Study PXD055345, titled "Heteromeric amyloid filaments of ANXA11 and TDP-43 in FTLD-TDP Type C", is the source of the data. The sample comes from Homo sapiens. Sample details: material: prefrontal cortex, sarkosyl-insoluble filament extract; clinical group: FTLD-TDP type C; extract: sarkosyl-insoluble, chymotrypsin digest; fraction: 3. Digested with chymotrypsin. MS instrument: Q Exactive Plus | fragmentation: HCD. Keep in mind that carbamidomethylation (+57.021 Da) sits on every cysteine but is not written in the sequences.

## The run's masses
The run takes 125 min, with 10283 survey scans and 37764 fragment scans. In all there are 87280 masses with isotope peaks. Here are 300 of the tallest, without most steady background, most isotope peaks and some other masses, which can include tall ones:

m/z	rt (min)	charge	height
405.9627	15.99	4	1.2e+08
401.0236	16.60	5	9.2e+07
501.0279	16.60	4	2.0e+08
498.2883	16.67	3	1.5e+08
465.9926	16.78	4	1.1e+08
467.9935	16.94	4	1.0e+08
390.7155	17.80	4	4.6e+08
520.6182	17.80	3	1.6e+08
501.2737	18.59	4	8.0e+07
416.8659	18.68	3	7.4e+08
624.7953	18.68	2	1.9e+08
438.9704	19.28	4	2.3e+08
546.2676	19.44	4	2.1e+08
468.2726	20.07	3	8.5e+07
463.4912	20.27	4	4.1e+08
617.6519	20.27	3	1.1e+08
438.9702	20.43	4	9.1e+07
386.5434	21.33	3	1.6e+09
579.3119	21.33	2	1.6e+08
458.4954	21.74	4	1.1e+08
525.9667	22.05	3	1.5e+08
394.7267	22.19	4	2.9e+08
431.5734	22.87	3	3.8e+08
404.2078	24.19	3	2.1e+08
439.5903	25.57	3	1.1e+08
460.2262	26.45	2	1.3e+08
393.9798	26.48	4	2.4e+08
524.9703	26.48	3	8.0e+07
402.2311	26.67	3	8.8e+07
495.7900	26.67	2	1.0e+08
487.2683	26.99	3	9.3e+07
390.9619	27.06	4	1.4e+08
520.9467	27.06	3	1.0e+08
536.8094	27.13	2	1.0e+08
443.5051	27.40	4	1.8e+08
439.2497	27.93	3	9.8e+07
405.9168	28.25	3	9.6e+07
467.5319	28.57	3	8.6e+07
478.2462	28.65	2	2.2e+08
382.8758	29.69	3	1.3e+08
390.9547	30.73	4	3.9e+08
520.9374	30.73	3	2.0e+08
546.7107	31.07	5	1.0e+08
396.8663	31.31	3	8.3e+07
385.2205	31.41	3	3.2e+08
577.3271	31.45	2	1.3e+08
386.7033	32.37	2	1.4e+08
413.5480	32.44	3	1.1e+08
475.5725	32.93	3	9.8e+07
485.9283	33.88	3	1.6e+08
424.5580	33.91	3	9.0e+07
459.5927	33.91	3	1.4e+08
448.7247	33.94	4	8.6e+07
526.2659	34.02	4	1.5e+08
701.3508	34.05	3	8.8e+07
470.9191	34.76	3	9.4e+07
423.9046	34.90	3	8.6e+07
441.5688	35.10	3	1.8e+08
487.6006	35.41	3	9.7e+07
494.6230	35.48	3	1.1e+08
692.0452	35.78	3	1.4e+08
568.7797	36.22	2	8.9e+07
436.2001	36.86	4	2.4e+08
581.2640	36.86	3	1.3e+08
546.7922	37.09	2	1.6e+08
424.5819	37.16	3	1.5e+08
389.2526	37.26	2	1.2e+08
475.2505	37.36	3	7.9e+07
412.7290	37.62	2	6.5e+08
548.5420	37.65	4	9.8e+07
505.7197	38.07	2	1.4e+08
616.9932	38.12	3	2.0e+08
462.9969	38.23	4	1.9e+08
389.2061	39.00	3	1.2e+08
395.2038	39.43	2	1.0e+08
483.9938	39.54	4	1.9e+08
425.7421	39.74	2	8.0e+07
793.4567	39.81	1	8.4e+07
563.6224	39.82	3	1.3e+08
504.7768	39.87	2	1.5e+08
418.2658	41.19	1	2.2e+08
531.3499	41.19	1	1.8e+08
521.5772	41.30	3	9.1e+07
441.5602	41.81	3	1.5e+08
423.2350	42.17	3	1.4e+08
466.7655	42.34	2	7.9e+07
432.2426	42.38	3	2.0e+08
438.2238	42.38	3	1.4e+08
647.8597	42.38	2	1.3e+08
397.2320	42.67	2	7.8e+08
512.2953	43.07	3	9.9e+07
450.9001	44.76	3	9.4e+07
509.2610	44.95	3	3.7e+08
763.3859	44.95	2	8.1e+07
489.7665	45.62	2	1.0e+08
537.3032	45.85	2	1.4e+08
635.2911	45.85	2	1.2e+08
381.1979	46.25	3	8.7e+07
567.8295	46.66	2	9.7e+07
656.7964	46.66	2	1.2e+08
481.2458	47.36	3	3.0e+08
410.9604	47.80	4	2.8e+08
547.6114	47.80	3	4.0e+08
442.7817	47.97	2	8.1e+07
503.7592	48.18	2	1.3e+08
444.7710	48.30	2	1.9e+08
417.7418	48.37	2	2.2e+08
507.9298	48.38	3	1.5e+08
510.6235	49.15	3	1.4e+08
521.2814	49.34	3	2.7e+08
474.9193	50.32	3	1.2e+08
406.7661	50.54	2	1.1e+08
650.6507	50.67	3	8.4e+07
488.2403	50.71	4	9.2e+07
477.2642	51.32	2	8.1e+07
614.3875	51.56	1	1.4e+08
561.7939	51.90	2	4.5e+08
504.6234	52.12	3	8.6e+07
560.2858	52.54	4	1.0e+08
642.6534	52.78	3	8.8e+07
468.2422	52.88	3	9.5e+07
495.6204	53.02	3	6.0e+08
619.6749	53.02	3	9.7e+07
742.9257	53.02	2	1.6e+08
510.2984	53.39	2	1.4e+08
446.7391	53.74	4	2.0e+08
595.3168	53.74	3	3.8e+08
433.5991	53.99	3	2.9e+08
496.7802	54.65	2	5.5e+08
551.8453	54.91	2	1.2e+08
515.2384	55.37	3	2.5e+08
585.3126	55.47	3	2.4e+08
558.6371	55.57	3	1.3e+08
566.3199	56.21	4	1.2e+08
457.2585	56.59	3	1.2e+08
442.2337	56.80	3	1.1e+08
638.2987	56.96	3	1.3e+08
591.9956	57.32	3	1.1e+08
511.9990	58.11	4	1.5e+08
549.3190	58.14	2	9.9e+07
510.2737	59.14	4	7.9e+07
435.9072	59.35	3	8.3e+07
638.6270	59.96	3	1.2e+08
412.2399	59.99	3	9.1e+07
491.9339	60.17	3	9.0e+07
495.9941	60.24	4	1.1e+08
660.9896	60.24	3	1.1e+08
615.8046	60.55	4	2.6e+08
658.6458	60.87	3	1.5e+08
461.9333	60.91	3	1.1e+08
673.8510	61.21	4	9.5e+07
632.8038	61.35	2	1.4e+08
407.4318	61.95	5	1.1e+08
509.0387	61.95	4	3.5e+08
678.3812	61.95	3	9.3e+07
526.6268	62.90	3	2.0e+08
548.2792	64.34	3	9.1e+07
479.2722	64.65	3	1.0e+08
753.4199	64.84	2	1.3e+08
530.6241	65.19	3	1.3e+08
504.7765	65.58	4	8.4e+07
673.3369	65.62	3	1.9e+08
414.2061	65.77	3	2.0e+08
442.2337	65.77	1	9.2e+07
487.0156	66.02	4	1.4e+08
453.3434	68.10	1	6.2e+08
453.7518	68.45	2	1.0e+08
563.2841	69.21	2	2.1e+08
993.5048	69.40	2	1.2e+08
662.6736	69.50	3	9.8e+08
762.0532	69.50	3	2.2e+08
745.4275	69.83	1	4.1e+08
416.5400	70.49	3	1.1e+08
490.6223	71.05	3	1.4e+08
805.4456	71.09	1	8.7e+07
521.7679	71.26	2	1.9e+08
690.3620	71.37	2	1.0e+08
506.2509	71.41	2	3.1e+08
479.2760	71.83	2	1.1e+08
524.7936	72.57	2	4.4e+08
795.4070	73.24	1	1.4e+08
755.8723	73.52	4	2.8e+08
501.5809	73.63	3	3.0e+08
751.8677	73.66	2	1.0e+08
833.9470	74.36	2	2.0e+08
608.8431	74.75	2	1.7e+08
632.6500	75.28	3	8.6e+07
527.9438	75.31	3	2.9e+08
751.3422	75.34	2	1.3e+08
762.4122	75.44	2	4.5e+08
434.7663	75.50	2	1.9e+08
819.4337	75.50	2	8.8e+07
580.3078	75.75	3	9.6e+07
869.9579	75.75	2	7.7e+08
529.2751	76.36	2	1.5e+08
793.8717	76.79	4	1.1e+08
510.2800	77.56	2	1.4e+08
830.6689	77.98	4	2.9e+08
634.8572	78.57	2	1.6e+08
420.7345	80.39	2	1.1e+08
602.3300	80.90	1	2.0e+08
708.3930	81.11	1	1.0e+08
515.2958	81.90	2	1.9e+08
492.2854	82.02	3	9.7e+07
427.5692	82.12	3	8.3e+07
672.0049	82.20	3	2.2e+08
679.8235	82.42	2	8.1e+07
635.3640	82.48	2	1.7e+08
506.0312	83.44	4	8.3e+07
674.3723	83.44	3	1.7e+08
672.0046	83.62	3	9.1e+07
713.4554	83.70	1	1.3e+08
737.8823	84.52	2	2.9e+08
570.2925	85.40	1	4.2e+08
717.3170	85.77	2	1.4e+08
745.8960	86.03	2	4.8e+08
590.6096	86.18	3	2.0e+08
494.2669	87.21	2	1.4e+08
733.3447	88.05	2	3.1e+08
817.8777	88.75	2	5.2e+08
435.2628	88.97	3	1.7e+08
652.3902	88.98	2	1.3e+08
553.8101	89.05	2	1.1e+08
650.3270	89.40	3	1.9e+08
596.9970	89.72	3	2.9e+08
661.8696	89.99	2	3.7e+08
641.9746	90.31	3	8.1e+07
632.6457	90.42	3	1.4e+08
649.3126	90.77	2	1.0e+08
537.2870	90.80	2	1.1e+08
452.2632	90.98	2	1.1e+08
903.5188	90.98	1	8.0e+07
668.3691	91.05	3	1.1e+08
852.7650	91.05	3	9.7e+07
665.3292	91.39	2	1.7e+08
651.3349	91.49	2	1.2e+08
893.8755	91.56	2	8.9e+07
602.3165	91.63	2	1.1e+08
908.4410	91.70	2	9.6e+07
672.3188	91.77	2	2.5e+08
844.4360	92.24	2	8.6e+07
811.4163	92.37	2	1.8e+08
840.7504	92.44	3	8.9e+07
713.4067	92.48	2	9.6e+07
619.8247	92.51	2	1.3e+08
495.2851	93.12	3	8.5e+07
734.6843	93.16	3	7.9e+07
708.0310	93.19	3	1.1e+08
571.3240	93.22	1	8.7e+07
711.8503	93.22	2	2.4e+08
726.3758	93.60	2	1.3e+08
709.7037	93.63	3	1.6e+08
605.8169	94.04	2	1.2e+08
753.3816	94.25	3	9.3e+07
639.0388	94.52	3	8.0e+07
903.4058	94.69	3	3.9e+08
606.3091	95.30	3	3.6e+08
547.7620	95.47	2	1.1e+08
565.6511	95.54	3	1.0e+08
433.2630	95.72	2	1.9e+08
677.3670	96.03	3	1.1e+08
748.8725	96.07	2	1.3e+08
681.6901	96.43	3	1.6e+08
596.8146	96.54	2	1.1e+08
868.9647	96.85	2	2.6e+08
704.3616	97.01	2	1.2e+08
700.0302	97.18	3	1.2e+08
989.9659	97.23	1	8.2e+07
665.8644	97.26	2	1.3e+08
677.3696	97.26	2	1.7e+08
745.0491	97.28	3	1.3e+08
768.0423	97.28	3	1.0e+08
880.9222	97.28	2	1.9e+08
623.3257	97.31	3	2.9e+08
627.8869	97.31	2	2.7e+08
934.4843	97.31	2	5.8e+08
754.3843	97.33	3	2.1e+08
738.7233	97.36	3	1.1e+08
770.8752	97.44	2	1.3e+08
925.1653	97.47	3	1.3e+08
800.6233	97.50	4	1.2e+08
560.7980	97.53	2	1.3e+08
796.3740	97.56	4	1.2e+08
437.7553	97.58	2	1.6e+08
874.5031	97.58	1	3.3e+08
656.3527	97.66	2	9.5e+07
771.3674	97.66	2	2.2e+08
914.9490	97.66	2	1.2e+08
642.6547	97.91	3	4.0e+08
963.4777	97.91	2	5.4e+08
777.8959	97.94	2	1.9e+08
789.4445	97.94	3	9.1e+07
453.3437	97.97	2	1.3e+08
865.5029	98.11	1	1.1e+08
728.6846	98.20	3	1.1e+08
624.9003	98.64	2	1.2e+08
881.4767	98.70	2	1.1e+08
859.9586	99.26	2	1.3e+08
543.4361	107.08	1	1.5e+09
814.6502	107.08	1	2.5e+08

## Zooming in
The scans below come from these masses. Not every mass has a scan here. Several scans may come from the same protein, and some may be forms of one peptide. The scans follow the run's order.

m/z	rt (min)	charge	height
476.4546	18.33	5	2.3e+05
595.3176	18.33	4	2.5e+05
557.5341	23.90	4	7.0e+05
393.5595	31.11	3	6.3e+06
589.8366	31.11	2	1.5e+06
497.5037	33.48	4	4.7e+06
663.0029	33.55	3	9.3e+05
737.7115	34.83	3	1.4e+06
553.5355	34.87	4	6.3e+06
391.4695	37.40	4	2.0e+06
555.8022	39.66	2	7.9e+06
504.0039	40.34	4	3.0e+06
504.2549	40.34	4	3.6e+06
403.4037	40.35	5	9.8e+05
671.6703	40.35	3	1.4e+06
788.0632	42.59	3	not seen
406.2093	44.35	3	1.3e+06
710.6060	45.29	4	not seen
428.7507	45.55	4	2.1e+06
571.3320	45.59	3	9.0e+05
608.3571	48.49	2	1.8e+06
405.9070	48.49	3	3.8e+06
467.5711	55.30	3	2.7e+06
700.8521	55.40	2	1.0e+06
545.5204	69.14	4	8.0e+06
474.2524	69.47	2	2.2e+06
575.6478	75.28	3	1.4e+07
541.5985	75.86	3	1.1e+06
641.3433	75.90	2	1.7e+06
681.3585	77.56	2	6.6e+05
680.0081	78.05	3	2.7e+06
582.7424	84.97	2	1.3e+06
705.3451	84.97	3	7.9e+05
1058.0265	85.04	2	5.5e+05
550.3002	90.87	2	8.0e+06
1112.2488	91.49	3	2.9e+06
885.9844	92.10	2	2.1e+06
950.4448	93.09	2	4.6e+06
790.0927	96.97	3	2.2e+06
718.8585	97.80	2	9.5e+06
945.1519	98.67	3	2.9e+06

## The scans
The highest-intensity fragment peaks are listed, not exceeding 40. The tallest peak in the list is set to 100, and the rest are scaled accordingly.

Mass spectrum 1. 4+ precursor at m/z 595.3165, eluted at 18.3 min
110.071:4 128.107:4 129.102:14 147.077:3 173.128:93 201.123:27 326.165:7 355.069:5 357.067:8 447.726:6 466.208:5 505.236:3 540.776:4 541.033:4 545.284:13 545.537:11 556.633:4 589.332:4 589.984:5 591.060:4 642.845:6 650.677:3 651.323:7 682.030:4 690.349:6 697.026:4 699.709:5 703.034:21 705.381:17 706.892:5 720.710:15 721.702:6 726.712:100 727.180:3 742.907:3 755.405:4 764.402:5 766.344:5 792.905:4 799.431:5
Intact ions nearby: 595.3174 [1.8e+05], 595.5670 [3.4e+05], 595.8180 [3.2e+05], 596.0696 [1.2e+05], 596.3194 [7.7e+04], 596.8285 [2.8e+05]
Marked peaks: 173.128 = a2, 201.123 = b2, 326.165 = y6(2+), 447.726 = y8(2+), 466.208 = y4, 505.236 = y9(2+), 545.284 = y20(4+), 545.537 = y20(4+)+i, 591.060 = parent-NH3(4+), 651.323 = y6, 690.349 = y12(2+), 703.034 = y19(3+), 726.712 = y20(3+), 742.907 = b14(2+), 764.402 = y21(3+), 766.344 = y7
Candidates, best first: {"SIAGTVKRADIKEDKDGKSRGM[Oxidation]": 0.90}
Protein: Myelin expression factor 2 (MYEF2, Q9P2K5)

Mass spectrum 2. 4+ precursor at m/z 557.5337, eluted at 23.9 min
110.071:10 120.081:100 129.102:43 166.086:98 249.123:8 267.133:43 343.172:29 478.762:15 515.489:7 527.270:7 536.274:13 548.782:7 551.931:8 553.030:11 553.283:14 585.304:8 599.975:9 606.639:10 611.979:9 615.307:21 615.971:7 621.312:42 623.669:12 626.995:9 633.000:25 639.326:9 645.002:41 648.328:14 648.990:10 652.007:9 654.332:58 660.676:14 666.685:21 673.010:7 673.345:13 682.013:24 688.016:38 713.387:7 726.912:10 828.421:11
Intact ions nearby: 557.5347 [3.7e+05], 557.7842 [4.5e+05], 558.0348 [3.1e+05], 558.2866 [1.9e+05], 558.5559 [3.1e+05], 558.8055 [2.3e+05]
Marked peaks: 120.081 = Imm-F, 166.086 = y1, 249.123 = y2-H2O, 267.133 = y2, 343.172 = b3, 478.762 = b8(2+), 527.270 = b9-H2O(2+), 536.274 = b9(2+), 553.030 = parent-H2O(4+), 553.283 = parent-H2O(4+)+i, 621.312 = b17(3+), 654.332 = b18(3+), 688.016 = b19(3+), 713.387 = b6, 828.421 = b7
Candidates, best first: {"RADIKEDKDGKSRGM[Oxidation]GTVTF": 0.90}
Protein: Myelin expression factor 2 (MYEF2, Q9P2K5)

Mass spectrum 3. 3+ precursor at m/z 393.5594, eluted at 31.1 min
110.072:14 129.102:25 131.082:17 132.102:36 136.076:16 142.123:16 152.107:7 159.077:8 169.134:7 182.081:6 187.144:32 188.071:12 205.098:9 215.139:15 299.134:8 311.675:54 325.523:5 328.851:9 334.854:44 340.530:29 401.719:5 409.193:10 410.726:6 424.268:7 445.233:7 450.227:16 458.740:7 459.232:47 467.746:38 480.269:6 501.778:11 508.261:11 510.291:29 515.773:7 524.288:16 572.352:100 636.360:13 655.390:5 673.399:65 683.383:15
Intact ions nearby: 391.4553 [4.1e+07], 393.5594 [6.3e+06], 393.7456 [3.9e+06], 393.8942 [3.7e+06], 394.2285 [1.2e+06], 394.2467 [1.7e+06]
Marked peaks: 110.072 = Imm-H, 132.102 = y1, 205.098 = b3(2+), 299.134 = int. PSN, 401.719 = b7-H2O(2+), 409.193 = b3, 410.726 = b7(2+), 458.740 = b8-H2O(2+), 459.232 = b8-NH3(2+), 467.746 = b8(2+), 480.269 = a4, 508.261 = b4, 515.773 = b9-NH3(2+), 524.288 = b9(2+), 636.360 = b5
Candidates, best first: {"HRDVKPSNIL": 0.99}
Protein: Dual specificity mitogen-activated protein kinase kinase 1 (MAP2K1, Q02750) (or a close relative)

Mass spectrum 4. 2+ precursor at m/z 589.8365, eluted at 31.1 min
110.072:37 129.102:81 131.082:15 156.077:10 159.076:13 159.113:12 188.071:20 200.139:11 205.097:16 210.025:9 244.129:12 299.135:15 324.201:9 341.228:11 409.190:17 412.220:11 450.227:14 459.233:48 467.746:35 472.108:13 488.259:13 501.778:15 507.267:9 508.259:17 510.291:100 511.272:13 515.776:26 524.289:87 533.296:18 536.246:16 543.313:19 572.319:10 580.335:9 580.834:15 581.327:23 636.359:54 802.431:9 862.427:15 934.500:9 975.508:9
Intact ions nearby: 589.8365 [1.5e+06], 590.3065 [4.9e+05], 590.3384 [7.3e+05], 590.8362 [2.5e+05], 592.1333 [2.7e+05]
Same neutral mass as scan 3, at another charge and at about the same time. Recurring here: scan 3's b3, b4, b5, b8(2+) and b9(2+).
Marked peaks: 110.072 = Imm-H, 299.135 = int. PSN, 409.190 = b3, 412.220 = int. PSNI, 459.233 = b8-NH3(2+), 467.746 = b8(2+), 508.259 = b4, 515.776 = b9-NH3(2+), 524.289 = b9(2+), 543.313 = y5, 580.834 = parent-H2O(2+), 581.327 = parent-NH3(2+), 636.359 = b5, 802.431 = b7-H2O
Candidates, best first: {"HRDVKPSNIL": 0.99}
Protein: Dual specificity mitogen-activated protein kinase kinase 1 (MAP2K1, Q02750) (or a close relative)

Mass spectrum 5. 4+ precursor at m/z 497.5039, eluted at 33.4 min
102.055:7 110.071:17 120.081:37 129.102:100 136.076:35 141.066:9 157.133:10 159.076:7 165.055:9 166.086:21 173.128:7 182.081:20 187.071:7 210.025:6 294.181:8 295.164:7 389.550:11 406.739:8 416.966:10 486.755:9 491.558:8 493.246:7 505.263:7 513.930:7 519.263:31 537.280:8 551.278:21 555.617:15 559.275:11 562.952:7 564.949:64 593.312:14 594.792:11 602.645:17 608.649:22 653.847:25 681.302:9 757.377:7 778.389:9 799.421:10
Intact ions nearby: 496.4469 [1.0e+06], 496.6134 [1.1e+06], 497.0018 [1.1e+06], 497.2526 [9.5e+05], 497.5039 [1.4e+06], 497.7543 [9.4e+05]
Marked peaks: 102.055 = Imm-E, 110.071 = Imm-H, 136.076 = Imm-Y, 182.081 = y1, 295.164 = y2, 406.739 = b7(2+), 486.755 = b8(2+), 493.246 = parent-NH3(4+), 505.263 = int. PNRH, 519.263 = b13(3+), 551.278 = b9(2+), 564.949 = b14(3+), 594.792 = b10(2+), 602.645 = b15(3+), 778.389 = b13(2+), 799.421 = y6
Candidates, best first: {"RISGRIECESPNRHLY": 0.90}
Protein: Phospholipid-transporting ATPase IA (ATP8A1, Q9Y2Q0)

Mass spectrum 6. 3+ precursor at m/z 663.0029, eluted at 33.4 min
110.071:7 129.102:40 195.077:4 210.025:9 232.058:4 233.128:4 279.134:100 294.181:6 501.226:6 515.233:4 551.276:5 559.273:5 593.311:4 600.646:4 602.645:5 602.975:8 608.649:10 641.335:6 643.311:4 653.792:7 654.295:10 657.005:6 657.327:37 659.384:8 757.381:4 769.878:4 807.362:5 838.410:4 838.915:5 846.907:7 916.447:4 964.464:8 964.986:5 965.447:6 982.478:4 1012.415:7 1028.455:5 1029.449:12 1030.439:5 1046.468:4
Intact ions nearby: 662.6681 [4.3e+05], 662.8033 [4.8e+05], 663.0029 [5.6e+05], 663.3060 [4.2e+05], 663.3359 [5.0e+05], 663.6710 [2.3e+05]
Marked peaks: no assignments
Candidates, best first: unassigned

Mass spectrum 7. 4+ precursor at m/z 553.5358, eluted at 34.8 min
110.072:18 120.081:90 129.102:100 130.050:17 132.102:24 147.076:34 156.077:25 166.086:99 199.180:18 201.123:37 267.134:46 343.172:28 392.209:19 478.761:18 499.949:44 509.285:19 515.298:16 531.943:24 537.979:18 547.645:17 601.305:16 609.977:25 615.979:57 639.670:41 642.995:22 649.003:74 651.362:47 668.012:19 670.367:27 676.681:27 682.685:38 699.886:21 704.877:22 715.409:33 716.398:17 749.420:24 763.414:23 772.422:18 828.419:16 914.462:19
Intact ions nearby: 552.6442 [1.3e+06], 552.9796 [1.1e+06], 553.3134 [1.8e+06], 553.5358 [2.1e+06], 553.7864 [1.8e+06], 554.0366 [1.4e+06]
Against scan 2, this peptide measures about 15.99 Da lighter. Shared peaks include scan 2's b3, b7, b8(2+), y1 and y2. Shifted by that mass, divided by the ion's charge: scan 2's b17(3+) to 615.979, b18(3+) to 649.003, b19(3+) to 682.685.
Marked peaks: 120.081 = Imm-F, 166.086 = y1, 267.134 = y2, 343.172 = b3, 478.761 = b8(2+), 615.979 = b17(3+), 649.003 = b18(3+), 682.685 = b19(3+), 828.419 = b7, 914.462 = b17-H2O(2+)
Candidates, best first: {"RADIKEDKDGKSRGMGTVTF": 0.90}
Protein: Myelin expression factor 2 (MYEF2, Q9P2K5)

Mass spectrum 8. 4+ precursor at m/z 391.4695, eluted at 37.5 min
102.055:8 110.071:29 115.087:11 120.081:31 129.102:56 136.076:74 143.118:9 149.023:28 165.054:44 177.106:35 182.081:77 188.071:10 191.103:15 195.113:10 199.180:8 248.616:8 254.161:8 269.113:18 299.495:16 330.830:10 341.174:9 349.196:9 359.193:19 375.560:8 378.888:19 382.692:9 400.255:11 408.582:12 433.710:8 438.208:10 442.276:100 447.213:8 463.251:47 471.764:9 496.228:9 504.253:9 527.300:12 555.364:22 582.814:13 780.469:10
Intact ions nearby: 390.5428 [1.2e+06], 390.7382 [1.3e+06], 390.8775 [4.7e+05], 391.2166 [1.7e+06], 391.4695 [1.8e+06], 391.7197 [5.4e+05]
Marked peaks: 110.071 = Imm-H, 191.103 = b3(2+), 248.616 = b4(2+), 341.174 = b6(2+), 382.692 = b7-H2O(2+), 438.208 = int. HDGK, 442.276 = y4, 496.228 = b4, 504.253 = b9(2+), 555.364 = y5, 780.469 = y7
Candidates, best first: {"RSHDGKTPQLPRGL isolated at M+1": 0.90}
Protein: Myelin expression factor 2 (MYEF2, Q9P2K5)

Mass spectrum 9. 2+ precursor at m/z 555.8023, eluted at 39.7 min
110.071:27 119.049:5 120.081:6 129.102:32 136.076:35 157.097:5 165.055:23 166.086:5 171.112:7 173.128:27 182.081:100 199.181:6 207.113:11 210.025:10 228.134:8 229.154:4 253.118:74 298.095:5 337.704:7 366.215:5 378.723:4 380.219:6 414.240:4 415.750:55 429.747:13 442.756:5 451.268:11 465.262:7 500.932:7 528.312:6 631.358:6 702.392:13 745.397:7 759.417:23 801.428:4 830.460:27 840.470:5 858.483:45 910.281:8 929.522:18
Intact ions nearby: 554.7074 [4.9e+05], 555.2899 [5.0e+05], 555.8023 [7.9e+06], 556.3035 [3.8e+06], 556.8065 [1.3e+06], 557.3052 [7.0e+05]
Marked peaks: 129.102 = int. GV-CO, 136.076 = Imm-Y, 157.097 = int. GV, 171.112 = int. VA, 182.081 = y1, 228.134 = int. AGV, 253.118 = y2, 429.747 = b8(2+), 465.262 = b9(2+), 631.358 = b5, 702.392 = b6, 759.417 = b7, 840.470 = b8-H2O, 858.483 = b8, 929.522 = b9
Candidates, best first: {"KKCTIAGVAY": 0.99}
Protein: Phospholipid-transporting ATPase IA (ATP8A1, Q9Y2Q0)

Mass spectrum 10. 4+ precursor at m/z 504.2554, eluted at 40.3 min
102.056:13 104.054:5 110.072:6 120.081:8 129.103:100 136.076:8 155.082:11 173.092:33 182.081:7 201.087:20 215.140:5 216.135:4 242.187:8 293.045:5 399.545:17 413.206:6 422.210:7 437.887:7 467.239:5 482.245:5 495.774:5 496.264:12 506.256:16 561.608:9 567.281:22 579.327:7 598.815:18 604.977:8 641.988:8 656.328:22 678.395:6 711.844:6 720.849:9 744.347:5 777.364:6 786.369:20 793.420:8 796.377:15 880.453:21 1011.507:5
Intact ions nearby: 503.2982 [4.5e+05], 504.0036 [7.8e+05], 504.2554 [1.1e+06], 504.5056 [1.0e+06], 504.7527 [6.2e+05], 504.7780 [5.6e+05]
Marked peaks: 102.056 = Imm-E, 104.054 = Imm-M, 120.081 = Imm-F, 173.092 = a2, 201.087 = b2, 216.135 = int. KS, 242.187 = int. IK, 399.545 = y11(3+), 437.887 = y12(3+), 506.256 = y9(2+), 567.281 = y15(3+), 579.327 = y5, 598.815 = y11(2+), 604.977 = y16(3+), 656.328 = y12(2+), 711.844 = y13-H2O(2+), 720.849 = y13(2+), 777.364 = y14-H2O(2+), 786.369 = y14(2+), 796.377 = y7, 1011.507 = y9
Candidates, best first: {"AEIKMEN[Deamidated]GKSKGCGTVRF isolated at M+1": 0.90}
Protein: Myelin expression factor 2 (MYEF2, Q9P2K5)

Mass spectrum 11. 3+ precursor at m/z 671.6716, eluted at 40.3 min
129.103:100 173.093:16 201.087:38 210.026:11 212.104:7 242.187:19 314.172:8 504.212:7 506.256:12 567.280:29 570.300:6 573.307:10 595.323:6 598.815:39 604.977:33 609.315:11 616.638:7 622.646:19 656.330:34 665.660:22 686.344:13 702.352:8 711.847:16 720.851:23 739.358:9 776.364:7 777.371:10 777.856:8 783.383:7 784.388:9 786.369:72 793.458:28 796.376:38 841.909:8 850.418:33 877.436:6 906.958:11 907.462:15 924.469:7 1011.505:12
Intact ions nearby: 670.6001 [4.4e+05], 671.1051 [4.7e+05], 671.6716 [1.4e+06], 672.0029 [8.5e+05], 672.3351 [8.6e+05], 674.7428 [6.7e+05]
Marked peaks: 173.093 = a2, 201.087 = b2, 242.187 = int. IK, 314.172 = b3, 504.212 = int. KMEN[Deamidated], 506.256 = y9(2+), 567.280 = y15(3+), 570.300 = y10(2+), 573.307 = b5, 598.815 = y11(2+), 604.977 = y16(3+), 609.315 = b11(2+), 656.330 = y12(2+), 665.660 = parent-H2O(3+), 702.352 = b6, 711.847 = y13-H2O(2+), 720.851 = y13(2+), 739.358 = y6, 777.371 = y14-H2O(2+), 777.856 = y14-NH3(2+), 786.369 = y14(2+), 796.376 = y7, 841.909 = y15-NH3(2+), 850.418 = y15(2+), 906.958 = y16(2+), 907.462 = y16(2+)+i, 924.469 = y8, 1011.505 = y9
Candidates, best first: {"AEIKMEN[Deamidated]GKSKGCGTVRF": 0.90}
Protein: Myelin expression factor 2 (MYEF2, Q9P2K5)

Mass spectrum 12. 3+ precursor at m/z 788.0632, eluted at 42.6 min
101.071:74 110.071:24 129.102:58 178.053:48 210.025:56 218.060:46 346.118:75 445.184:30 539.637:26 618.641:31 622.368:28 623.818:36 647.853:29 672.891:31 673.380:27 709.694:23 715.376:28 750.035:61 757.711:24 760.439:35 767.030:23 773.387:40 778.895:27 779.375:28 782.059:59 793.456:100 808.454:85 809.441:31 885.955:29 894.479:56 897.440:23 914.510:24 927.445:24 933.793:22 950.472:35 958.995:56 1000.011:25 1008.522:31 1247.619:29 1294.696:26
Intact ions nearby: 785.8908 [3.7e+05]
Marked peaks: 101.071 = Imm-Q, 218.060 = b2, 346.118 = b3, 445.184 = b4, 622.368 = y11(2+), 672.891 = y12(2+), 715.376 = y20(3+), 782.059 = parent-NH3(3+), 808.454 = y15(2+), 885.955 = y17-NH3(2+), 894.479 = y17(2+), 950.472 = y18-NH3(2+), 958.995 = y18(2+), 1000.011 = y19-NH3(2+), 1008.522 = y19(2+)
Candidates, best first: {"GCQVEGDAAETPPRPRTPGRPL isolated at M+1": 0.90}
Protein: Dual specificity mitogen-activated protein kinase kinase 1 (MAP2K1, Q02750)

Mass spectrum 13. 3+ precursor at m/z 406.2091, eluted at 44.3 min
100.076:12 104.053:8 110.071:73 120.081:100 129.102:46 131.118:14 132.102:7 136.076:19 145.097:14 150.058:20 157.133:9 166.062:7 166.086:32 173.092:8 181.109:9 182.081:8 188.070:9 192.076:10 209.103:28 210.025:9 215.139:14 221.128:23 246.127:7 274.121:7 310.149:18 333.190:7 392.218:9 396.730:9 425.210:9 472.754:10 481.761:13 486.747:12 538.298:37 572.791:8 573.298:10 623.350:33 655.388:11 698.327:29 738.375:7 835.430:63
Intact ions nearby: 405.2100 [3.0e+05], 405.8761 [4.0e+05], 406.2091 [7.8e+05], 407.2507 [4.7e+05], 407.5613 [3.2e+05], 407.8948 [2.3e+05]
Marked peaks: 110.071 = Imm-H, 120.081 = Imm-F, 145.097 = a2, 166.086 = y1, 173.092 = b2, 181.109 = int. AH-CO, 209.103 = int. AH, 310.149 = int. TAH, 486.747 = y8(2+), 572.791 = y10(2+), 573.298 = y10(2+)+i, 623.350 = y5, 738.375 = y6, 835.430 = y7
Candidates, best first: {"ATAHPDLRSTF isolated at M+1": 0.99}
Protein: Interleukin-1 receptor accessory protein-like 1 (IL1RAPL1, Q9NZN1)

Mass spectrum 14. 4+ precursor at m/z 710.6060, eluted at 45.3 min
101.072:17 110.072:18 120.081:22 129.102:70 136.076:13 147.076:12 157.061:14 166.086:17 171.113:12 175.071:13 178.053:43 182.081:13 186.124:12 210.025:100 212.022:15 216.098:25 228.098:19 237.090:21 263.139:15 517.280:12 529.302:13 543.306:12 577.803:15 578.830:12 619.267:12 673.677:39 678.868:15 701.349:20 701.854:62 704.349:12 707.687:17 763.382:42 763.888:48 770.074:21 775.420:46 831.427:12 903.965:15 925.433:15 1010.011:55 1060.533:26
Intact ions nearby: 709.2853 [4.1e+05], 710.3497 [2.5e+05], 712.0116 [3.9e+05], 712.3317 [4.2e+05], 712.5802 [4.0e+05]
Marked peaks: 101.072 = Imm-Q, 136.076 = Imm-Y, 147.076 = a2, 157.061 = b2-H2O, 175.071 = b2, 182.081 = y1, 228.098 = b3-H2O, 517.280 = y14(3+), 619.267 = b7, 673.677 = y18(3+), 775.420 = y14(2+), 903.965 = y16(2+), 925.433 = y8, 1010.011 = y18(2+), 1060.533 = y19(2+)
Candidates, best first: {"SSASSQAVTPDEQPTLGKKSDISRNAY isolated at M+2": 0.90}
Protein: Ermin (ERMN, Q8TAM6)

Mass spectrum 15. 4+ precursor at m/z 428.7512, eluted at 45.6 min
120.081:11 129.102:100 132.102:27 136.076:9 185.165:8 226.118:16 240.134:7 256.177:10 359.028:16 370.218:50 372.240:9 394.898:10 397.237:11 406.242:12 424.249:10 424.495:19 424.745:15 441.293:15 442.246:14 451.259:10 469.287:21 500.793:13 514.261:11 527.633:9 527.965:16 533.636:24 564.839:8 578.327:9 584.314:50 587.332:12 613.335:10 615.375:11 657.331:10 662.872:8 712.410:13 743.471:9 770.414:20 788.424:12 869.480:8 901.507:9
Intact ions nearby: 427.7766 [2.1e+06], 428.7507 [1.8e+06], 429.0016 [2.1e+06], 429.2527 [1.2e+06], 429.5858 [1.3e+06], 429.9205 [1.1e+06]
Marked peaks: 120.081 = b2-NH3(2+), 132.102 = y1, 256.177 = b2, 370.218 = b3, 397.237 = b7-H2O(2+), 406.242 = b7(2+), 424.249 = parent-H2O(4+), 424.495 = parent-NH3(4+), 424.745 = parent-NH3(4+)+i, 441.293 = a4, 442.246 = b11(3+), 451.259 = y7(2+), 469.287 = b4, 500.793 = y8(2+), 514.261 = int. LERD, 527.633 = b13(3+), 527.965 = b13(3+)+i, 564.839 = y9(2+), 584.314 = b5, 662.872 = b11(2+), 712.410 = b6, 770.414 = y6-H2O, 788.424 = y6, 901.507 = y7
Candidates, best first: {"RVNVDKVLERDQKL": 0.99}
Protein: Vesicle-associated membrane protein 2 (VAMP2, P63027) (or a close relative)

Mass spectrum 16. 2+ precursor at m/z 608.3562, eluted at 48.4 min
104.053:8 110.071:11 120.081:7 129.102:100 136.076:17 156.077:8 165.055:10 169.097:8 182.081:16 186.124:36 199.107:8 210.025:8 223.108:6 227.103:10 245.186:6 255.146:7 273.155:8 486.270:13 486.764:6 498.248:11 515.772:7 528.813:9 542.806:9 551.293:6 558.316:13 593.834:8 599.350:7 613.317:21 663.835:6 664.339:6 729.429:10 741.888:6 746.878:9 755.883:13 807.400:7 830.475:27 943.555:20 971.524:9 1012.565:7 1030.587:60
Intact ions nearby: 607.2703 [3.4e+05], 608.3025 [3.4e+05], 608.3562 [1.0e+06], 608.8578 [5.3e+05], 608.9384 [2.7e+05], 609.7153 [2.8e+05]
Marked peaks: 169.097 = b2-NH3, 186.124 = b2, 245.186 = y2, 255.146 = b3-H2O, 273.155 = b3, 486.270 = b9(2+), 542.806 = b10(2+), 599.350 = parent-H2O(2+), 729.429 = y6, 830.475 = y7, 943.555 = y8, 971.524 = b9, 1012.565 = y9-H2O, 1030.587 = y9
Candidates, best first: {"GKSLTERAQLL": 0.99}
Protein: Phospholipid-transporting ATPase IA (ATP8A1, Q9Y2Q0)

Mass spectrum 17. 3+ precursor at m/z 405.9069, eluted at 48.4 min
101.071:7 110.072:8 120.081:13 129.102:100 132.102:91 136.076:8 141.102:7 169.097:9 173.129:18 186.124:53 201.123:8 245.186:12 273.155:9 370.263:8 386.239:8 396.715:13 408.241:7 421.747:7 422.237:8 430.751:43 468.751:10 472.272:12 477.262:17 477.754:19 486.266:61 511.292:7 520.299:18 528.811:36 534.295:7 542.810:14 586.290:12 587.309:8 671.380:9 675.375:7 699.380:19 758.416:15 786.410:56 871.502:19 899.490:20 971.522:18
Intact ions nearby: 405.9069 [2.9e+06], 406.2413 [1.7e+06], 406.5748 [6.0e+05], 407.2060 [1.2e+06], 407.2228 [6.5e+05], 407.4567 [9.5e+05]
The same neutral mass as scan 16, at another charge and at about the same time. Recurring here: scan 16's b2, b3, b9, b9(2+), b10(2+) and y2.
Marked peaks: 101.071 = Imm-Q, 132.102 = y1, 169.097 = b2-NH3, 186.124 = b2, 245.186 = y2, 273.155 = b3, 386.239 = b4, 422.237 = b8(2+), 477.262 = b9-H2O(2+), 477.754 = b9-NH3(2+), 486.266 = b9(2+), 534.295 = b10-NH3(2+), 542.810 = b10(2+), 971.522 = b9
Candidates, best first: {"GKSLTERAQLL": 0.99}
Protein: Phospholipid-transporting ATPase IA (ATP8A1, Q9Y2Q0)

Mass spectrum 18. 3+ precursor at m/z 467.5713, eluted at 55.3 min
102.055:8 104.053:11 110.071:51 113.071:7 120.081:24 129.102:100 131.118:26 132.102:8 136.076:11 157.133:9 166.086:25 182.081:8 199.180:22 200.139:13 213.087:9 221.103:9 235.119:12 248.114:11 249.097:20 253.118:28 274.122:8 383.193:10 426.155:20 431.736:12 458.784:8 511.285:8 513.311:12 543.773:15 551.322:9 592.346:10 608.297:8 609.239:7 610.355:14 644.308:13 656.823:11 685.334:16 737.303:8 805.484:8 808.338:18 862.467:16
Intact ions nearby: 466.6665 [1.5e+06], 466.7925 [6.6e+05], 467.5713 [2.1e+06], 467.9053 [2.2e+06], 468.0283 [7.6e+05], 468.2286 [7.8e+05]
Marked peaks: 110.071 = Imm-H, 120.081 = Imm-F, 166.086 = y1, 253.118 = y2, 274.122 = b2, 383.193 = int. PDVA, 426.155 = int. CQH, 431.736 = y8(2+), 511.285 = int. PDVAK, 551.322 = y5, 610.355 = int. PDVAKV, 644.308 = y11(2+), 862.467 = y8
Candidates, best first: {"LCQHPDVAKVSF": 0.99}
Protein: 4-trimethylaminobutyraldehyde dehydrogenase (ALDH9A1, P49189)

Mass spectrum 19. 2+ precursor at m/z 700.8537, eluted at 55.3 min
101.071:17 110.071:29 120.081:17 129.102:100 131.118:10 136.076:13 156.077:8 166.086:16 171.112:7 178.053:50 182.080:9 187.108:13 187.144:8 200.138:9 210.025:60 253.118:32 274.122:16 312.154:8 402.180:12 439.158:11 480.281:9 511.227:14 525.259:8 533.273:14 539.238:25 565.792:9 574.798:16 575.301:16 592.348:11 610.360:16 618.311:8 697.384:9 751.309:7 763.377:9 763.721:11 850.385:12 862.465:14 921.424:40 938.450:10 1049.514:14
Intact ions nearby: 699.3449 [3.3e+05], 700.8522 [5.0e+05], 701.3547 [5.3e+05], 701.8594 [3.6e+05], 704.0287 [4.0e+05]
The same neutral mass as scan 18, in a different charge state and at about the same time. Recurring here: that scan's b2, y1, y2 and y8.
Marked peaks: 101.071 = Imm-Q, 110.071 = Imm-H, 120.081 = Imm-F, 166.086 = y1, 253.118 = y2, 274.122 = b2, 312.154 = int. PDV, 402.180 = b3, 480.281 = y4, 525.259 = b9(2+), 539.238 = b4, 565.792 = b10-H2O(2+), 574.798 = b10(2+), 575.301 = b10(2+)+i, 618.311 = b11(2+), 850.385 = b7, 862.465 = y8, 921.424 = b8, 1049.514 = b9
Candidates, best first: {"LCQHPDVAKVSF": 0.99}
Protein: 4-trimethylaminobutyraldehyde dehydrogenase (ALDH9A1, P49189)

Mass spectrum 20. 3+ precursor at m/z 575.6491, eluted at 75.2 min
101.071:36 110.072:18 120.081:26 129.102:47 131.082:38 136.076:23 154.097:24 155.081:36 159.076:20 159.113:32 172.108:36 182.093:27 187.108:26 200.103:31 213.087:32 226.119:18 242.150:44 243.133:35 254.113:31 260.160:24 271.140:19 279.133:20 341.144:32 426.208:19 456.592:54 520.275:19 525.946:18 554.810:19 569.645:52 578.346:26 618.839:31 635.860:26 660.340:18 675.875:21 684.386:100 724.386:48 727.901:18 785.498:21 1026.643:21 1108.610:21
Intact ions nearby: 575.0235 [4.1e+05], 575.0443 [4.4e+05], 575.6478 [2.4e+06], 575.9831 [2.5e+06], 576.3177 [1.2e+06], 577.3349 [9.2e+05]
Marked peaks: 101.071 = a1, 131.082 = int. AS-CO, 159.076 = int. AS, 172.108 = a2, 182.093 = b2-H2O, 200.103 = b2, 213.087 = int. PD, 242.150 = y2-H2O, 243.133 = y2-NH3, 254.113 = b3-NH3, 260.160 = y2, 271.140 = b3, 341.144 = b4-NH3, 569.645 = parent-H2O(3+), 578.346 = y11(2+), 635.860 = y12(2+), 660.340 = b14-H2O(2+), 675.875 = y13-NH3(2+), 684.386 = y13(2+), 724.386 = b15-H2O(2+), 727.901 = y14(2+), 785.498 = y7, 1026.643 = y10
Candidates, best first: {"QAASPDEGALVRAAKQL": 0.99}
Protein: Phospholipid-transporting ATPase IA (ATP8A1, Q9Y2Q0)

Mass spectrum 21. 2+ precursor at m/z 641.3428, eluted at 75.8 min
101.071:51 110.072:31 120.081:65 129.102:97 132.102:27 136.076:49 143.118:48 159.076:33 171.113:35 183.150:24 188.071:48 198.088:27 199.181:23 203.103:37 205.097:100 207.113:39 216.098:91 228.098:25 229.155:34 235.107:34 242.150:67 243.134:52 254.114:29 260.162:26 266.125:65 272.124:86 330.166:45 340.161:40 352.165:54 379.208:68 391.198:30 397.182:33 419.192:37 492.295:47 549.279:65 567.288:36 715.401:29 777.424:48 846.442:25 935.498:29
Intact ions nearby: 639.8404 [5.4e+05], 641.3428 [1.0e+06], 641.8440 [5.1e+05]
Marked peaks: 101.071 = Imm-Q, 132.102 = y1, 143.118 = a2, 171.113 = b2, 242.150 = y2-H2O, 243.134 = y2-NH3, 260.162 = y2, 330.166 = y3-NH3, 340.161 = int. PGGQ, 549.279 = b7-H2O, 567.288 = b7, 715.401 = y7, 777.424 = b9, 846.442 = b10-H2O, 935.498 = b11
Candidates, best first: {"GLGPGGQPISASQL": 0.90}
Protein: Myelin expression factor 2 (MYEF2, Q9P2K5)

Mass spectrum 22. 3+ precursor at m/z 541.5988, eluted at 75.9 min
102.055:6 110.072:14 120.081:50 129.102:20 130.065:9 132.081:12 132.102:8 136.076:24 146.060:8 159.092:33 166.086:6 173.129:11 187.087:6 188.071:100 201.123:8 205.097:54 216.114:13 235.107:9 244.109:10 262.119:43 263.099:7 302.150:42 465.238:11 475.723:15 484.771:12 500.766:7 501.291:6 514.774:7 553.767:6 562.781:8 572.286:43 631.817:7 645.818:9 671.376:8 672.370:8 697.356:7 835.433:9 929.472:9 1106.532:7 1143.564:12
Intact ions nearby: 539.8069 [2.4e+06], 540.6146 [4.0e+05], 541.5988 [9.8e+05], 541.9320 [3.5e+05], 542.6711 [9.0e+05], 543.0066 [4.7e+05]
Marked peaks: 102.055 = Imm-E, 120.081 = Imm-F, 159.092 = Imm-W, 187.087 = y1-H2O, 205.097 = y1, 244.109 = y2-H2O, 262.119 = y2, 465.238 = b8(2+), 514.774 = b9(2+), 572.286 = b10(2+), 645.818 = b11(2+), 929.472 = b8, 1143.564 = b10
Candidates, best first: {"IKRSDAEEVDFAGW": 0.99}
Protein: Dual specificity mitogen-activated protein kinase kinase 1 (MAP2K1, Q02750)

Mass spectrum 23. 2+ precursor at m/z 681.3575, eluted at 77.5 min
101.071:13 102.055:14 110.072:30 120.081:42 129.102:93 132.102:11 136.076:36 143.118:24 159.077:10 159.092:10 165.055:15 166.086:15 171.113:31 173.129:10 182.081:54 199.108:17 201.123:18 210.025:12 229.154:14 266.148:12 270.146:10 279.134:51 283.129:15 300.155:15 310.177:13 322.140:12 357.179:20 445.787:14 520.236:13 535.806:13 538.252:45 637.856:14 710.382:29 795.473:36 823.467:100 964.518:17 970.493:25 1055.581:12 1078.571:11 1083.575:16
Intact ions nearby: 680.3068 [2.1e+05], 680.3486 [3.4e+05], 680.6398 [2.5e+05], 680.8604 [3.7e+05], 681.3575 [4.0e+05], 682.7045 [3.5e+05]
Marked peaks: 136.076 = Imm-Y, 182.081 = y1, 283.129 = y2, 322.140 = y3-H2O, 357.179 = int. PTGT, 520.236 = y5-H2O, 538.252 = y5, 710.382 = b6, 795.473 = a7, 823.467 = b7
Candidates, best first: {"IPDRDLIPTGTY isolated at M+1": 0.90}
Protein: Interleukin-1 receptor accessory protein-like 1 (IL1RAPL1, Q9NZN1)

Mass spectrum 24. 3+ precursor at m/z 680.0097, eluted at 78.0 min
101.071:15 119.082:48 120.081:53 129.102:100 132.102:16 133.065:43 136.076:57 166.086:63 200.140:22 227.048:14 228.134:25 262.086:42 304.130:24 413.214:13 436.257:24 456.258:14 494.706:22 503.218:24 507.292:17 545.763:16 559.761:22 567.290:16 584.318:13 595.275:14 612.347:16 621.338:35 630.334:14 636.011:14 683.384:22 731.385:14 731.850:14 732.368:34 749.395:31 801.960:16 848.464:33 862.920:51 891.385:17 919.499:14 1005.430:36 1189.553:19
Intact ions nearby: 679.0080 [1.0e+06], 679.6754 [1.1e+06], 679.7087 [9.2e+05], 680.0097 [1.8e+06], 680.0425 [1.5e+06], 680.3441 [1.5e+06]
Marked peaks: 101.071 = Imm-Q, 120.081 = Imm-F, 166.086 = y1, 200.140 = int. AK, 228.134 = int. NL, 262.086 = b2, 413.214 = int. AVQN, 436.257 = y4, 494.706 = b9-NH3(2+), 503.218 = b9(2+), 507.292 = y5, 559.761 = b10(2+), 595.275 = b11(2+), 621.338 = y6, 732.368 = y7-NH3, 749.395 = y7, 848.464 = y8, 891.385 = b8, 919.499 = y9, 1005.430 = b9, 1189.553 = b11
Candidates, best first: {"TCSGEKEVNLAVQNAKAAF isolated at M+1": 0.99}
Protein: 4-trimethylaminobutyraldehyde dehydrogenase (ALDH9A1, P49189)

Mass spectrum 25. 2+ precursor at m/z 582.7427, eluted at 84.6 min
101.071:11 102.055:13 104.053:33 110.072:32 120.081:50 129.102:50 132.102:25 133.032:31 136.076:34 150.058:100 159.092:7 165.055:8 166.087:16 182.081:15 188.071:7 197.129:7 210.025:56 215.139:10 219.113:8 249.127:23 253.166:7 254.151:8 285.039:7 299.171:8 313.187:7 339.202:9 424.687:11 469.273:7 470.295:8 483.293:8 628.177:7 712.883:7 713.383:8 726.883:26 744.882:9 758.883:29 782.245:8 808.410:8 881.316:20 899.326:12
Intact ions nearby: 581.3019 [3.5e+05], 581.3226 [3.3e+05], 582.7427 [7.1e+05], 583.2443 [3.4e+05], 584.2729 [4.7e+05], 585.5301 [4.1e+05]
Marked peaks: no assignments
Candidates, best first: none found

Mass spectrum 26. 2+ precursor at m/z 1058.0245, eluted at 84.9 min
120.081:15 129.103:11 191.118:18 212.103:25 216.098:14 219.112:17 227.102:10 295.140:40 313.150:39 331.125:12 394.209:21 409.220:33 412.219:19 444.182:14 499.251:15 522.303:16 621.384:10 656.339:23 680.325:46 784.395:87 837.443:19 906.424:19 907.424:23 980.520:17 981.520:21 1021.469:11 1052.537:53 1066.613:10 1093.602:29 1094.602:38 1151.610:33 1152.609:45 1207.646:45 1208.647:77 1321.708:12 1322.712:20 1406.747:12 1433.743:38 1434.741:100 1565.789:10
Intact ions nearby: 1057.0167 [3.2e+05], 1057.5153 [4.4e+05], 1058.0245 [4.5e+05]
Marked peaks: 120.081 = Imm-F, 191.118 = a2, 219.112 = b2, 331.125 = int. SQD, 409.220 = y3, 522.303 = y4, 837.443 = y7, 1052.537 = y9, 1151.610 = y10, 1152.609 = y10+i, 1321.708 = y12, 1322.712 = y12+i
Candidates, best first: {"AFSQDENGIVSQSEVIRAY isolated at M+2": 0.45, "AFSQDEN[Deamidated]GIVSQSEVIRAY isolated at M+1": 0.45}
Protein: Phospholipid-transporting ATPase IA (ATP8A1, Q9Y2Q0)

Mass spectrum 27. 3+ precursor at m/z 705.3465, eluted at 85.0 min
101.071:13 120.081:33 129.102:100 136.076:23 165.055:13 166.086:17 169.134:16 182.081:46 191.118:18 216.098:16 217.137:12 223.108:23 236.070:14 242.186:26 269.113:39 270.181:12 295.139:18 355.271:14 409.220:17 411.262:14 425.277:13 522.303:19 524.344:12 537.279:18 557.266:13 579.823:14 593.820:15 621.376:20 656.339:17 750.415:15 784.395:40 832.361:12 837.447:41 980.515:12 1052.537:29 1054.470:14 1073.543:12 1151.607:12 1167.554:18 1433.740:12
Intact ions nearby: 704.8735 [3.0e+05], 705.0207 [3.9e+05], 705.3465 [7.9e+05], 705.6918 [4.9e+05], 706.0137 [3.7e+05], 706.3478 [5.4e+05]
Marked peaks: 101.071 = Imm-Q, 120.081 = Imm-F, 136.076 = Imm-Y, 182.081 = y1, 191.118 = a2, 270.181 = int. GIV, 409.220 = y3, 522.303 = y4, 621.376 = y5, 750.415 = y6, 837.447 = y7, 1052.537 = y9, 1151.607 = y10
Candidates, best first: {"AFSQDENGIVSQSEVIRAY isolated at M+1": 0.90}
Protein: Phospholipid-transporting ATPase IA (ATP8A1, Q9Y2Q0)

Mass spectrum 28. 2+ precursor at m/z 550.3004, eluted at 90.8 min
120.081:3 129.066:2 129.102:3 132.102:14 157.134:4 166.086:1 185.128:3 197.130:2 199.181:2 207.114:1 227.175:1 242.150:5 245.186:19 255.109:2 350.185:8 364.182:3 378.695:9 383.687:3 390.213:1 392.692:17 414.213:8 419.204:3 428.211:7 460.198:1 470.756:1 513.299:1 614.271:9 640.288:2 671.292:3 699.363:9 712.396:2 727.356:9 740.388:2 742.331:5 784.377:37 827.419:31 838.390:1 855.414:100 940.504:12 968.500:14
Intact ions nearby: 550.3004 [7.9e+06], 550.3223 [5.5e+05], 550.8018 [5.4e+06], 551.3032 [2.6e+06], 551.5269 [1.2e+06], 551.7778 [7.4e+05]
Marked peaks: 129.066 = int. GA, 132.102 = y1, 157.134 = int. AI-CO, 185.128 = int. AI, 227.175 = y2-H2O, 242.150 = int. IGA, 245.186 = y2, 255.109 = b2-NH3, 364.182 = b7(2+), 383.687 = b8-H2O(2+), 392.692 = b8(2+), 419.204 = b9-H2O(2+), 428.211 = b9(2+), 460.198 = b4, 614.271 = b6, 699.363 = a7, 727.356 = b7, 784.377 = b8, 827.419 = a9, 838.390 = b9-NH3, 855.414 = b9, 940.504 = a10, 968.500 = b10
Candidates, best first: {"DRMGPGIGAIL": 0.99}
Protein: Myelin expression factor 2 (MYEF2, Q9P2K5)

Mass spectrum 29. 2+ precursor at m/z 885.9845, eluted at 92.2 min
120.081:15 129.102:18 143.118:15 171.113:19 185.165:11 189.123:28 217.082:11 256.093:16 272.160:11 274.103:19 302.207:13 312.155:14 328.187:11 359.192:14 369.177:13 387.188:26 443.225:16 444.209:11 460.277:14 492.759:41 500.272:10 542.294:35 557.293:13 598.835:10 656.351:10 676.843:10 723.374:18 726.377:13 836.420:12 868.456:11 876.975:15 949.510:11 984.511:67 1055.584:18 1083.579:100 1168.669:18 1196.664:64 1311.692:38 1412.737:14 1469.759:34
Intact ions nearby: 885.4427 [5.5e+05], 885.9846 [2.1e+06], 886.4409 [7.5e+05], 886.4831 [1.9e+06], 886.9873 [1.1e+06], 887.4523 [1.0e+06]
Marked peaks: 171.113 = y2-H2O, 185.165 = a2, 189.123 = y2, 217.082 = int. SE, 256.093 = int. GSE-H2O, 272.160 = int. TGL, 274.103 = int. GSE, 302.207 = y3, 328.187 = int. VID, 387.188 = int. IDTG, 443.225 = b8(2+), 460.277 = y5, 492.759 = b9(2+), 542.294 = b10(2+), 557.293 = y6-H2O, 598.835 = b11(2+), 656.351 = b12(2+), 726.377 = b14-H2O(2+), 876.975 = parent-H2O(2+), 984.511 = b9, 1055.584 = a10, 1083.579 = b10, 1168.669 = a11, 1196.664 = b11, 1311.692 = b12, 1412.737 = b13, 1469.759 = b14
Candidates, best first: {"LVRGSEQDVVIDTGLGL": 0.99}
Protein: Acyl-coenzyme A thioesterase MBLAC2 (MBLAC2, Q68D91)

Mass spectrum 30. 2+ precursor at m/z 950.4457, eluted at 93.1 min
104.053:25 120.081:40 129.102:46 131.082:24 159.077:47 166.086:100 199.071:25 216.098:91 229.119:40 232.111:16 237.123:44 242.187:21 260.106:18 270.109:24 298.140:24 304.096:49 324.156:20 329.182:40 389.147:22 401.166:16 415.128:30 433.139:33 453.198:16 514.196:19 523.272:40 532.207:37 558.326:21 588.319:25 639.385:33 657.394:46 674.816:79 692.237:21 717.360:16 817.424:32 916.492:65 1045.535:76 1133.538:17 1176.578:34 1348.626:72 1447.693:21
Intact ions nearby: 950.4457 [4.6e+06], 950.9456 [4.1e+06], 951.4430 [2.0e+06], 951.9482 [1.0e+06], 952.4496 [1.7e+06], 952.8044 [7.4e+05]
Marked peaks: 104.053 = Imm-M, 120.081 = Imm-F, 131.082 = int. SA-CO, 159.077 = int. SA, 166.086 = y1, 199.071 = b2-NH3, 216.098 = b2, 229.119 = int. VE, 232.111 = int. VC-CO, 237.123 = y2, 242.187 = int. LK, 260.106 = int. VC, 304.096 = int. MGD, 324.156 = y3, 329.182 = b3, 389.147 = int. CVE, 401.166 = int. GDVE, 433.139 = int. EMGD, 453.198 = y4, 523.272 = b9(2+), 558.326 = b5, 639.385 = b6-H2O, 657.394 = b6, 674.816 = b12(2+), 817.424 = b7, 916.492 = b8, 1045.535 = b9, 1176.578 = b10, 1348.626 = b12, 1447.693 = b13
Candidates, best first: {"SQLKTVCVEMGDVESAF": 0.99}
Protein: 4-trimethylaminobutyraldehyde dehydrogenase (ALDH9A1, P49189)

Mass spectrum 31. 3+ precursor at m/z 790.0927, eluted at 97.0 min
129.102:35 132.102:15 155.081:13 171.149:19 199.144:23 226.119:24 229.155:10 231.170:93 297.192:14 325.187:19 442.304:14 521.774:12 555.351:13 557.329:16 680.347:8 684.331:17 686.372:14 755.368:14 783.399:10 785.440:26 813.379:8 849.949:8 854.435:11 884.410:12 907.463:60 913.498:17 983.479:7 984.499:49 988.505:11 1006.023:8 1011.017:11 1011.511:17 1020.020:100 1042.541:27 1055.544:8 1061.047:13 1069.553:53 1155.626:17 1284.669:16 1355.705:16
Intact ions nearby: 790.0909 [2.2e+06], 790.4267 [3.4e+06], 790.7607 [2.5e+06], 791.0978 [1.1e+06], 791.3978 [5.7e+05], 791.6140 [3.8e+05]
Marked peaks: 132.102 = y1, 155.081 = int. PG, 171.149 = int. VV-CO, 199.144 = int. VV, 226.119 = int. PGA, 231.170 = y2, 325.187 = int. PGAV, 442.304 = b4, 521.774 = b9(2+), 555.351 = y6, 557.329 = b5, 686.372 = b6, 785.440 = b7, 849.949 = b15(2+), 907.463 = b16(2+), 913.498 = b8, 984.499 = b18(2+), 1011.017 = b19-H2O(2+), 1011.511 = b19-NH3(2+), 1020.020 = b19(2+), 1042.541 = b9, 1061.047 = b20-NH3(2+), 1069.553 = b20(2+), 1155.626 = b10, 1284.669 = b11, 1355.705 = b12
Candidates, best first: {"KTLVDEVQELEAKSQDPGAVVL": 0.99}
Protein: Phospholipid-transporting ATPase IA (ATP8A1, Q9Y2Q0)

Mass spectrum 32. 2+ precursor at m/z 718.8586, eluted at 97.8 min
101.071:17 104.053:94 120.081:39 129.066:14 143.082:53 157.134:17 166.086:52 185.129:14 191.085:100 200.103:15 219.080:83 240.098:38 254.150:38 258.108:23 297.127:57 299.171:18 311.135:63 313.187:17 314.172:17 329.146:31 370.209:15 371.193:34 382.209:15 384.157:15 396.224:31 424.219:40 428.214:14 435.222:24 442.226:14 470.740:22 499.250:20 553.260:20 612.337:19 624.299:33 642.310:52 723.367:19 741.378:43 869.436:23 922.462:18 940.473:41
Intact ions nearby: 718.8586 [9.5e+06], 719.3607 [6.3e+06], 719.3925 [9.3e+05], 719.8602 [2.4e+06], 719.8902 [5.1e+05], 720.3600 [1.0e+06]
Marked peaks: 101.071 = Imm-Q, 104.053 = Imm-M, 120.081 = Imm-F, 157.134 = int. AI-CO, 166.086 = y1, 185.129 = int. AI, 191.085 = int. SM-CO, 200.103 = int. QA, 219.080 = int. SM, 240.098 = b2-H2O, 258.108 = b2, 297.127 = y2, 299.171 = int. AVQ, 311.135 = b3-H2O, 313.187 = int. QAI, 314.172 = int. AIE, 329.146 = b3, 370.209 = int. AVQA, 384.157 = y3, 424.219 = b4-H2O, 428.214 = int. EAVQ, 442.226 = b4, 553.260 = b5-H2O, 624.299 = b6-H2O, 642.310 = b6, 723.367 = b7-H2O, 741.378 = b7, 869.436 = b8, 922.462 = b9-H2O, 940.473 = b9
Candidates, best first: {"EQAIEAVQAISMF": 0.99}
Protein: Myelin expression factor 2 (MYEF2, Q9P2K5)

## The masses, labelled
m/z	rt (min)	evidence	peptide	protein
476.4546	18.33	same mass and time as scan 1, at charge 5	SIAGTVKRADIKEDKDGKSRGM[Oxidation]	MYEF2
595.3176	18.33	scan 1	SIAGTVKRADIKEDKDGKSRGM[Oxidation]	MYEF2
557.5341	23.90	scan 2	RADIKEDKDGKSRGM[Oxidation]GTVTF	MYEF2
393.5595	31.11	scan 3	HRDVKPSNIL	MAP2K1 (or a close relative)
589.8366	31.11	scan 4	HRDVKPSNIL	MAP2K1 (or a close relative)
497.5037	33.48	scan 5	RISGRIECESPNRHLY	ATP8A1
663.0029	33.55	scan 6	unknown	-
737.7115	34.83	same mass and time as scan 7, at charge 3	RADIKEDKDGKSRGMGTVTF	MYEF2
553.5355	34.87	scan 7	RADIKEDKDGKSRGMGTVTF	MYEF2
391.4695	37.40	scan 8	RSHDGKTPQLPRGL isolated at M+1	MYEF2
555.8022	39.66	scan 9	KKCTIAGVAY	ATP8A1
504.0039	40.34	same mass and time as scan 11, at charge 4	AEIKMEN[Deamidated]GKSKGCGTVRF	MYEF2
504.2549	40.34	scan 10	AEIKMEN[Deamidated]GKSKGCGTVRF isolated at M+1	MYEF2
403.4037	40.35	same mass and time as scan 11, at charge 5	AEIKMEN[Deamidated]GKSKGCGTVRF	MYEF2
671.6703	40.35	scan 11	AEIKMEN[Deamidated]GKSKGCGTVRF	MYEF2
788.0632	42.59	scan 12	GCQVEGDAAETPPRPRTPGRPL isolated at M+1	MAP2K1
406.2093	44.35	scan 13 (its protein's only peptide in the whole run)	ATAHPDLRSTF isolated at M+1	IL1RAPL1 (rests on one peptide)
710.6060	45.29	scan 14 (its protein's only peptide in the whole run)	SSASSQAVTPDEQPTLGKKSDISRNAY isolated at M+2	ERMN (rests on one peptide)
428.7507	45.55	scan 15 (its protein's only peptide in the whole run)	RVNVDKVLERDQKL	VAMP2 (or a close relative) (rests on one peptide)
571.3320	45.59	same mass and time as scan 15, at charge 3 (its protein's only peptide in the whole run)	RVNVDKVLERDQKL	VAMP2 (or a close relative) (rests on one peptide)
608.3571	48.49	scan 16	GKSLTERAQLL	ATP8A1
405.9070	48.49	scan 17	GKSLTERAQLL	ATP8A1
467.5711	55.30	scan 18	LCQHPDVAKVSF	ALDH9A1
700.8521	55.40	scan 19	LCQHPDVAKVSF	ALDH9A1
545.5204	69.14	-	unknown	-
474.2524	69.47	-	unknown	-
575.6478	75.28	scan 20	QAASPDEGALVRAAKQL	ATP8A1
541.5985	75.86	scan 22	IKRSDAEEVDFAGW	MAP2K1
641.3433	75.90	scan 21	GLGPGGQPISASQL	MYEF2
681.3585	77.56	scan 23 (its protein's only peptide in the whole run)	IPDRDLIPTGTY isolated at M+1	IL1RAPL1 (rests on one peptide)
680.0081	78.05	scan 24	TCSGEKEVNLAVQNAKAAF isolated at M+1	ALDH9A1
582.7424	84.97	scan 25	unknown	-
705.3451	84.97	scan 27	AFSQDENGIVSQSEVIRAY isolated at M+1	ATP8A1
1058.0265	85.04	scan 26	AFSQDENGIVSQSEVIRAY isolated at M+2 (uncertain)	ATP8A1
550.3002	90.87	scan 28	DRMGPGIGAIL	MYEF2
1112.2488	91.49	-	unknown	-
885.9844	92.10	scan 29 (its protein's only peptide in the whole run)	LVRGSEQDVVIDTGLGL	MBLAC2 (rests on one peptide)
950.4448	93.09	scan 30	SQLKTVCVEMGDVESAF	ALDH9A1
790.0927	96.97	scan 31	KTLVDEVQELEAKSQDPGAVVL	ATP8A1
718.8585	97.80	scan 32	EQAIEAVQAISMF	MYEF2
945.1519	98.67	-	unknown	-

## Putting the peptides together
- Scans 1, 2, 7, 8, 10, 11, 21, 28 and 32: 7 peptides of Myelin expression factor 2 (MYEF2, Q9P2K5). These scans cover residues 254-293, 318-331, 337-350, 485-495 and 552-569 of its 600 residues.
- Scans 3, 4, 12 and 22: 3 peptides of Dual specificity mitogen-activated protein kinase kinase 1 (MAP2K1, Q02750). These scans cover residues 188-197, 276-297 and 361-374 of its 393 residues. 1 of the peptides could also come from a close relative.
- Scans 5, 9, 16, 17, 20, 26, 27 and 31: 6 peptides of Phospholipid-transporting ATPase IA (ATP8A1, Q9Y2Q0). These scans cover residues 214-229, 422-431, 502-518, 1078-1110 and 1136-1154 of its 1164 residues.
- Scans 13 and 23: 2 peptides of Interleukin-1 receptor accessory protein-like 1 (IL1RAPL1, Q9NZN1). These scans cover residues 448-459 and 601-611 of its 696 residues.
- Scans 18, 19, 24 and 30: 3 peptides of 4-trimethylaminobutyraldehyde dehydrogenase (ALDH9A1, P49189). These scans cover residues 44-62, 219-230 and 478-494 of its 494 residues.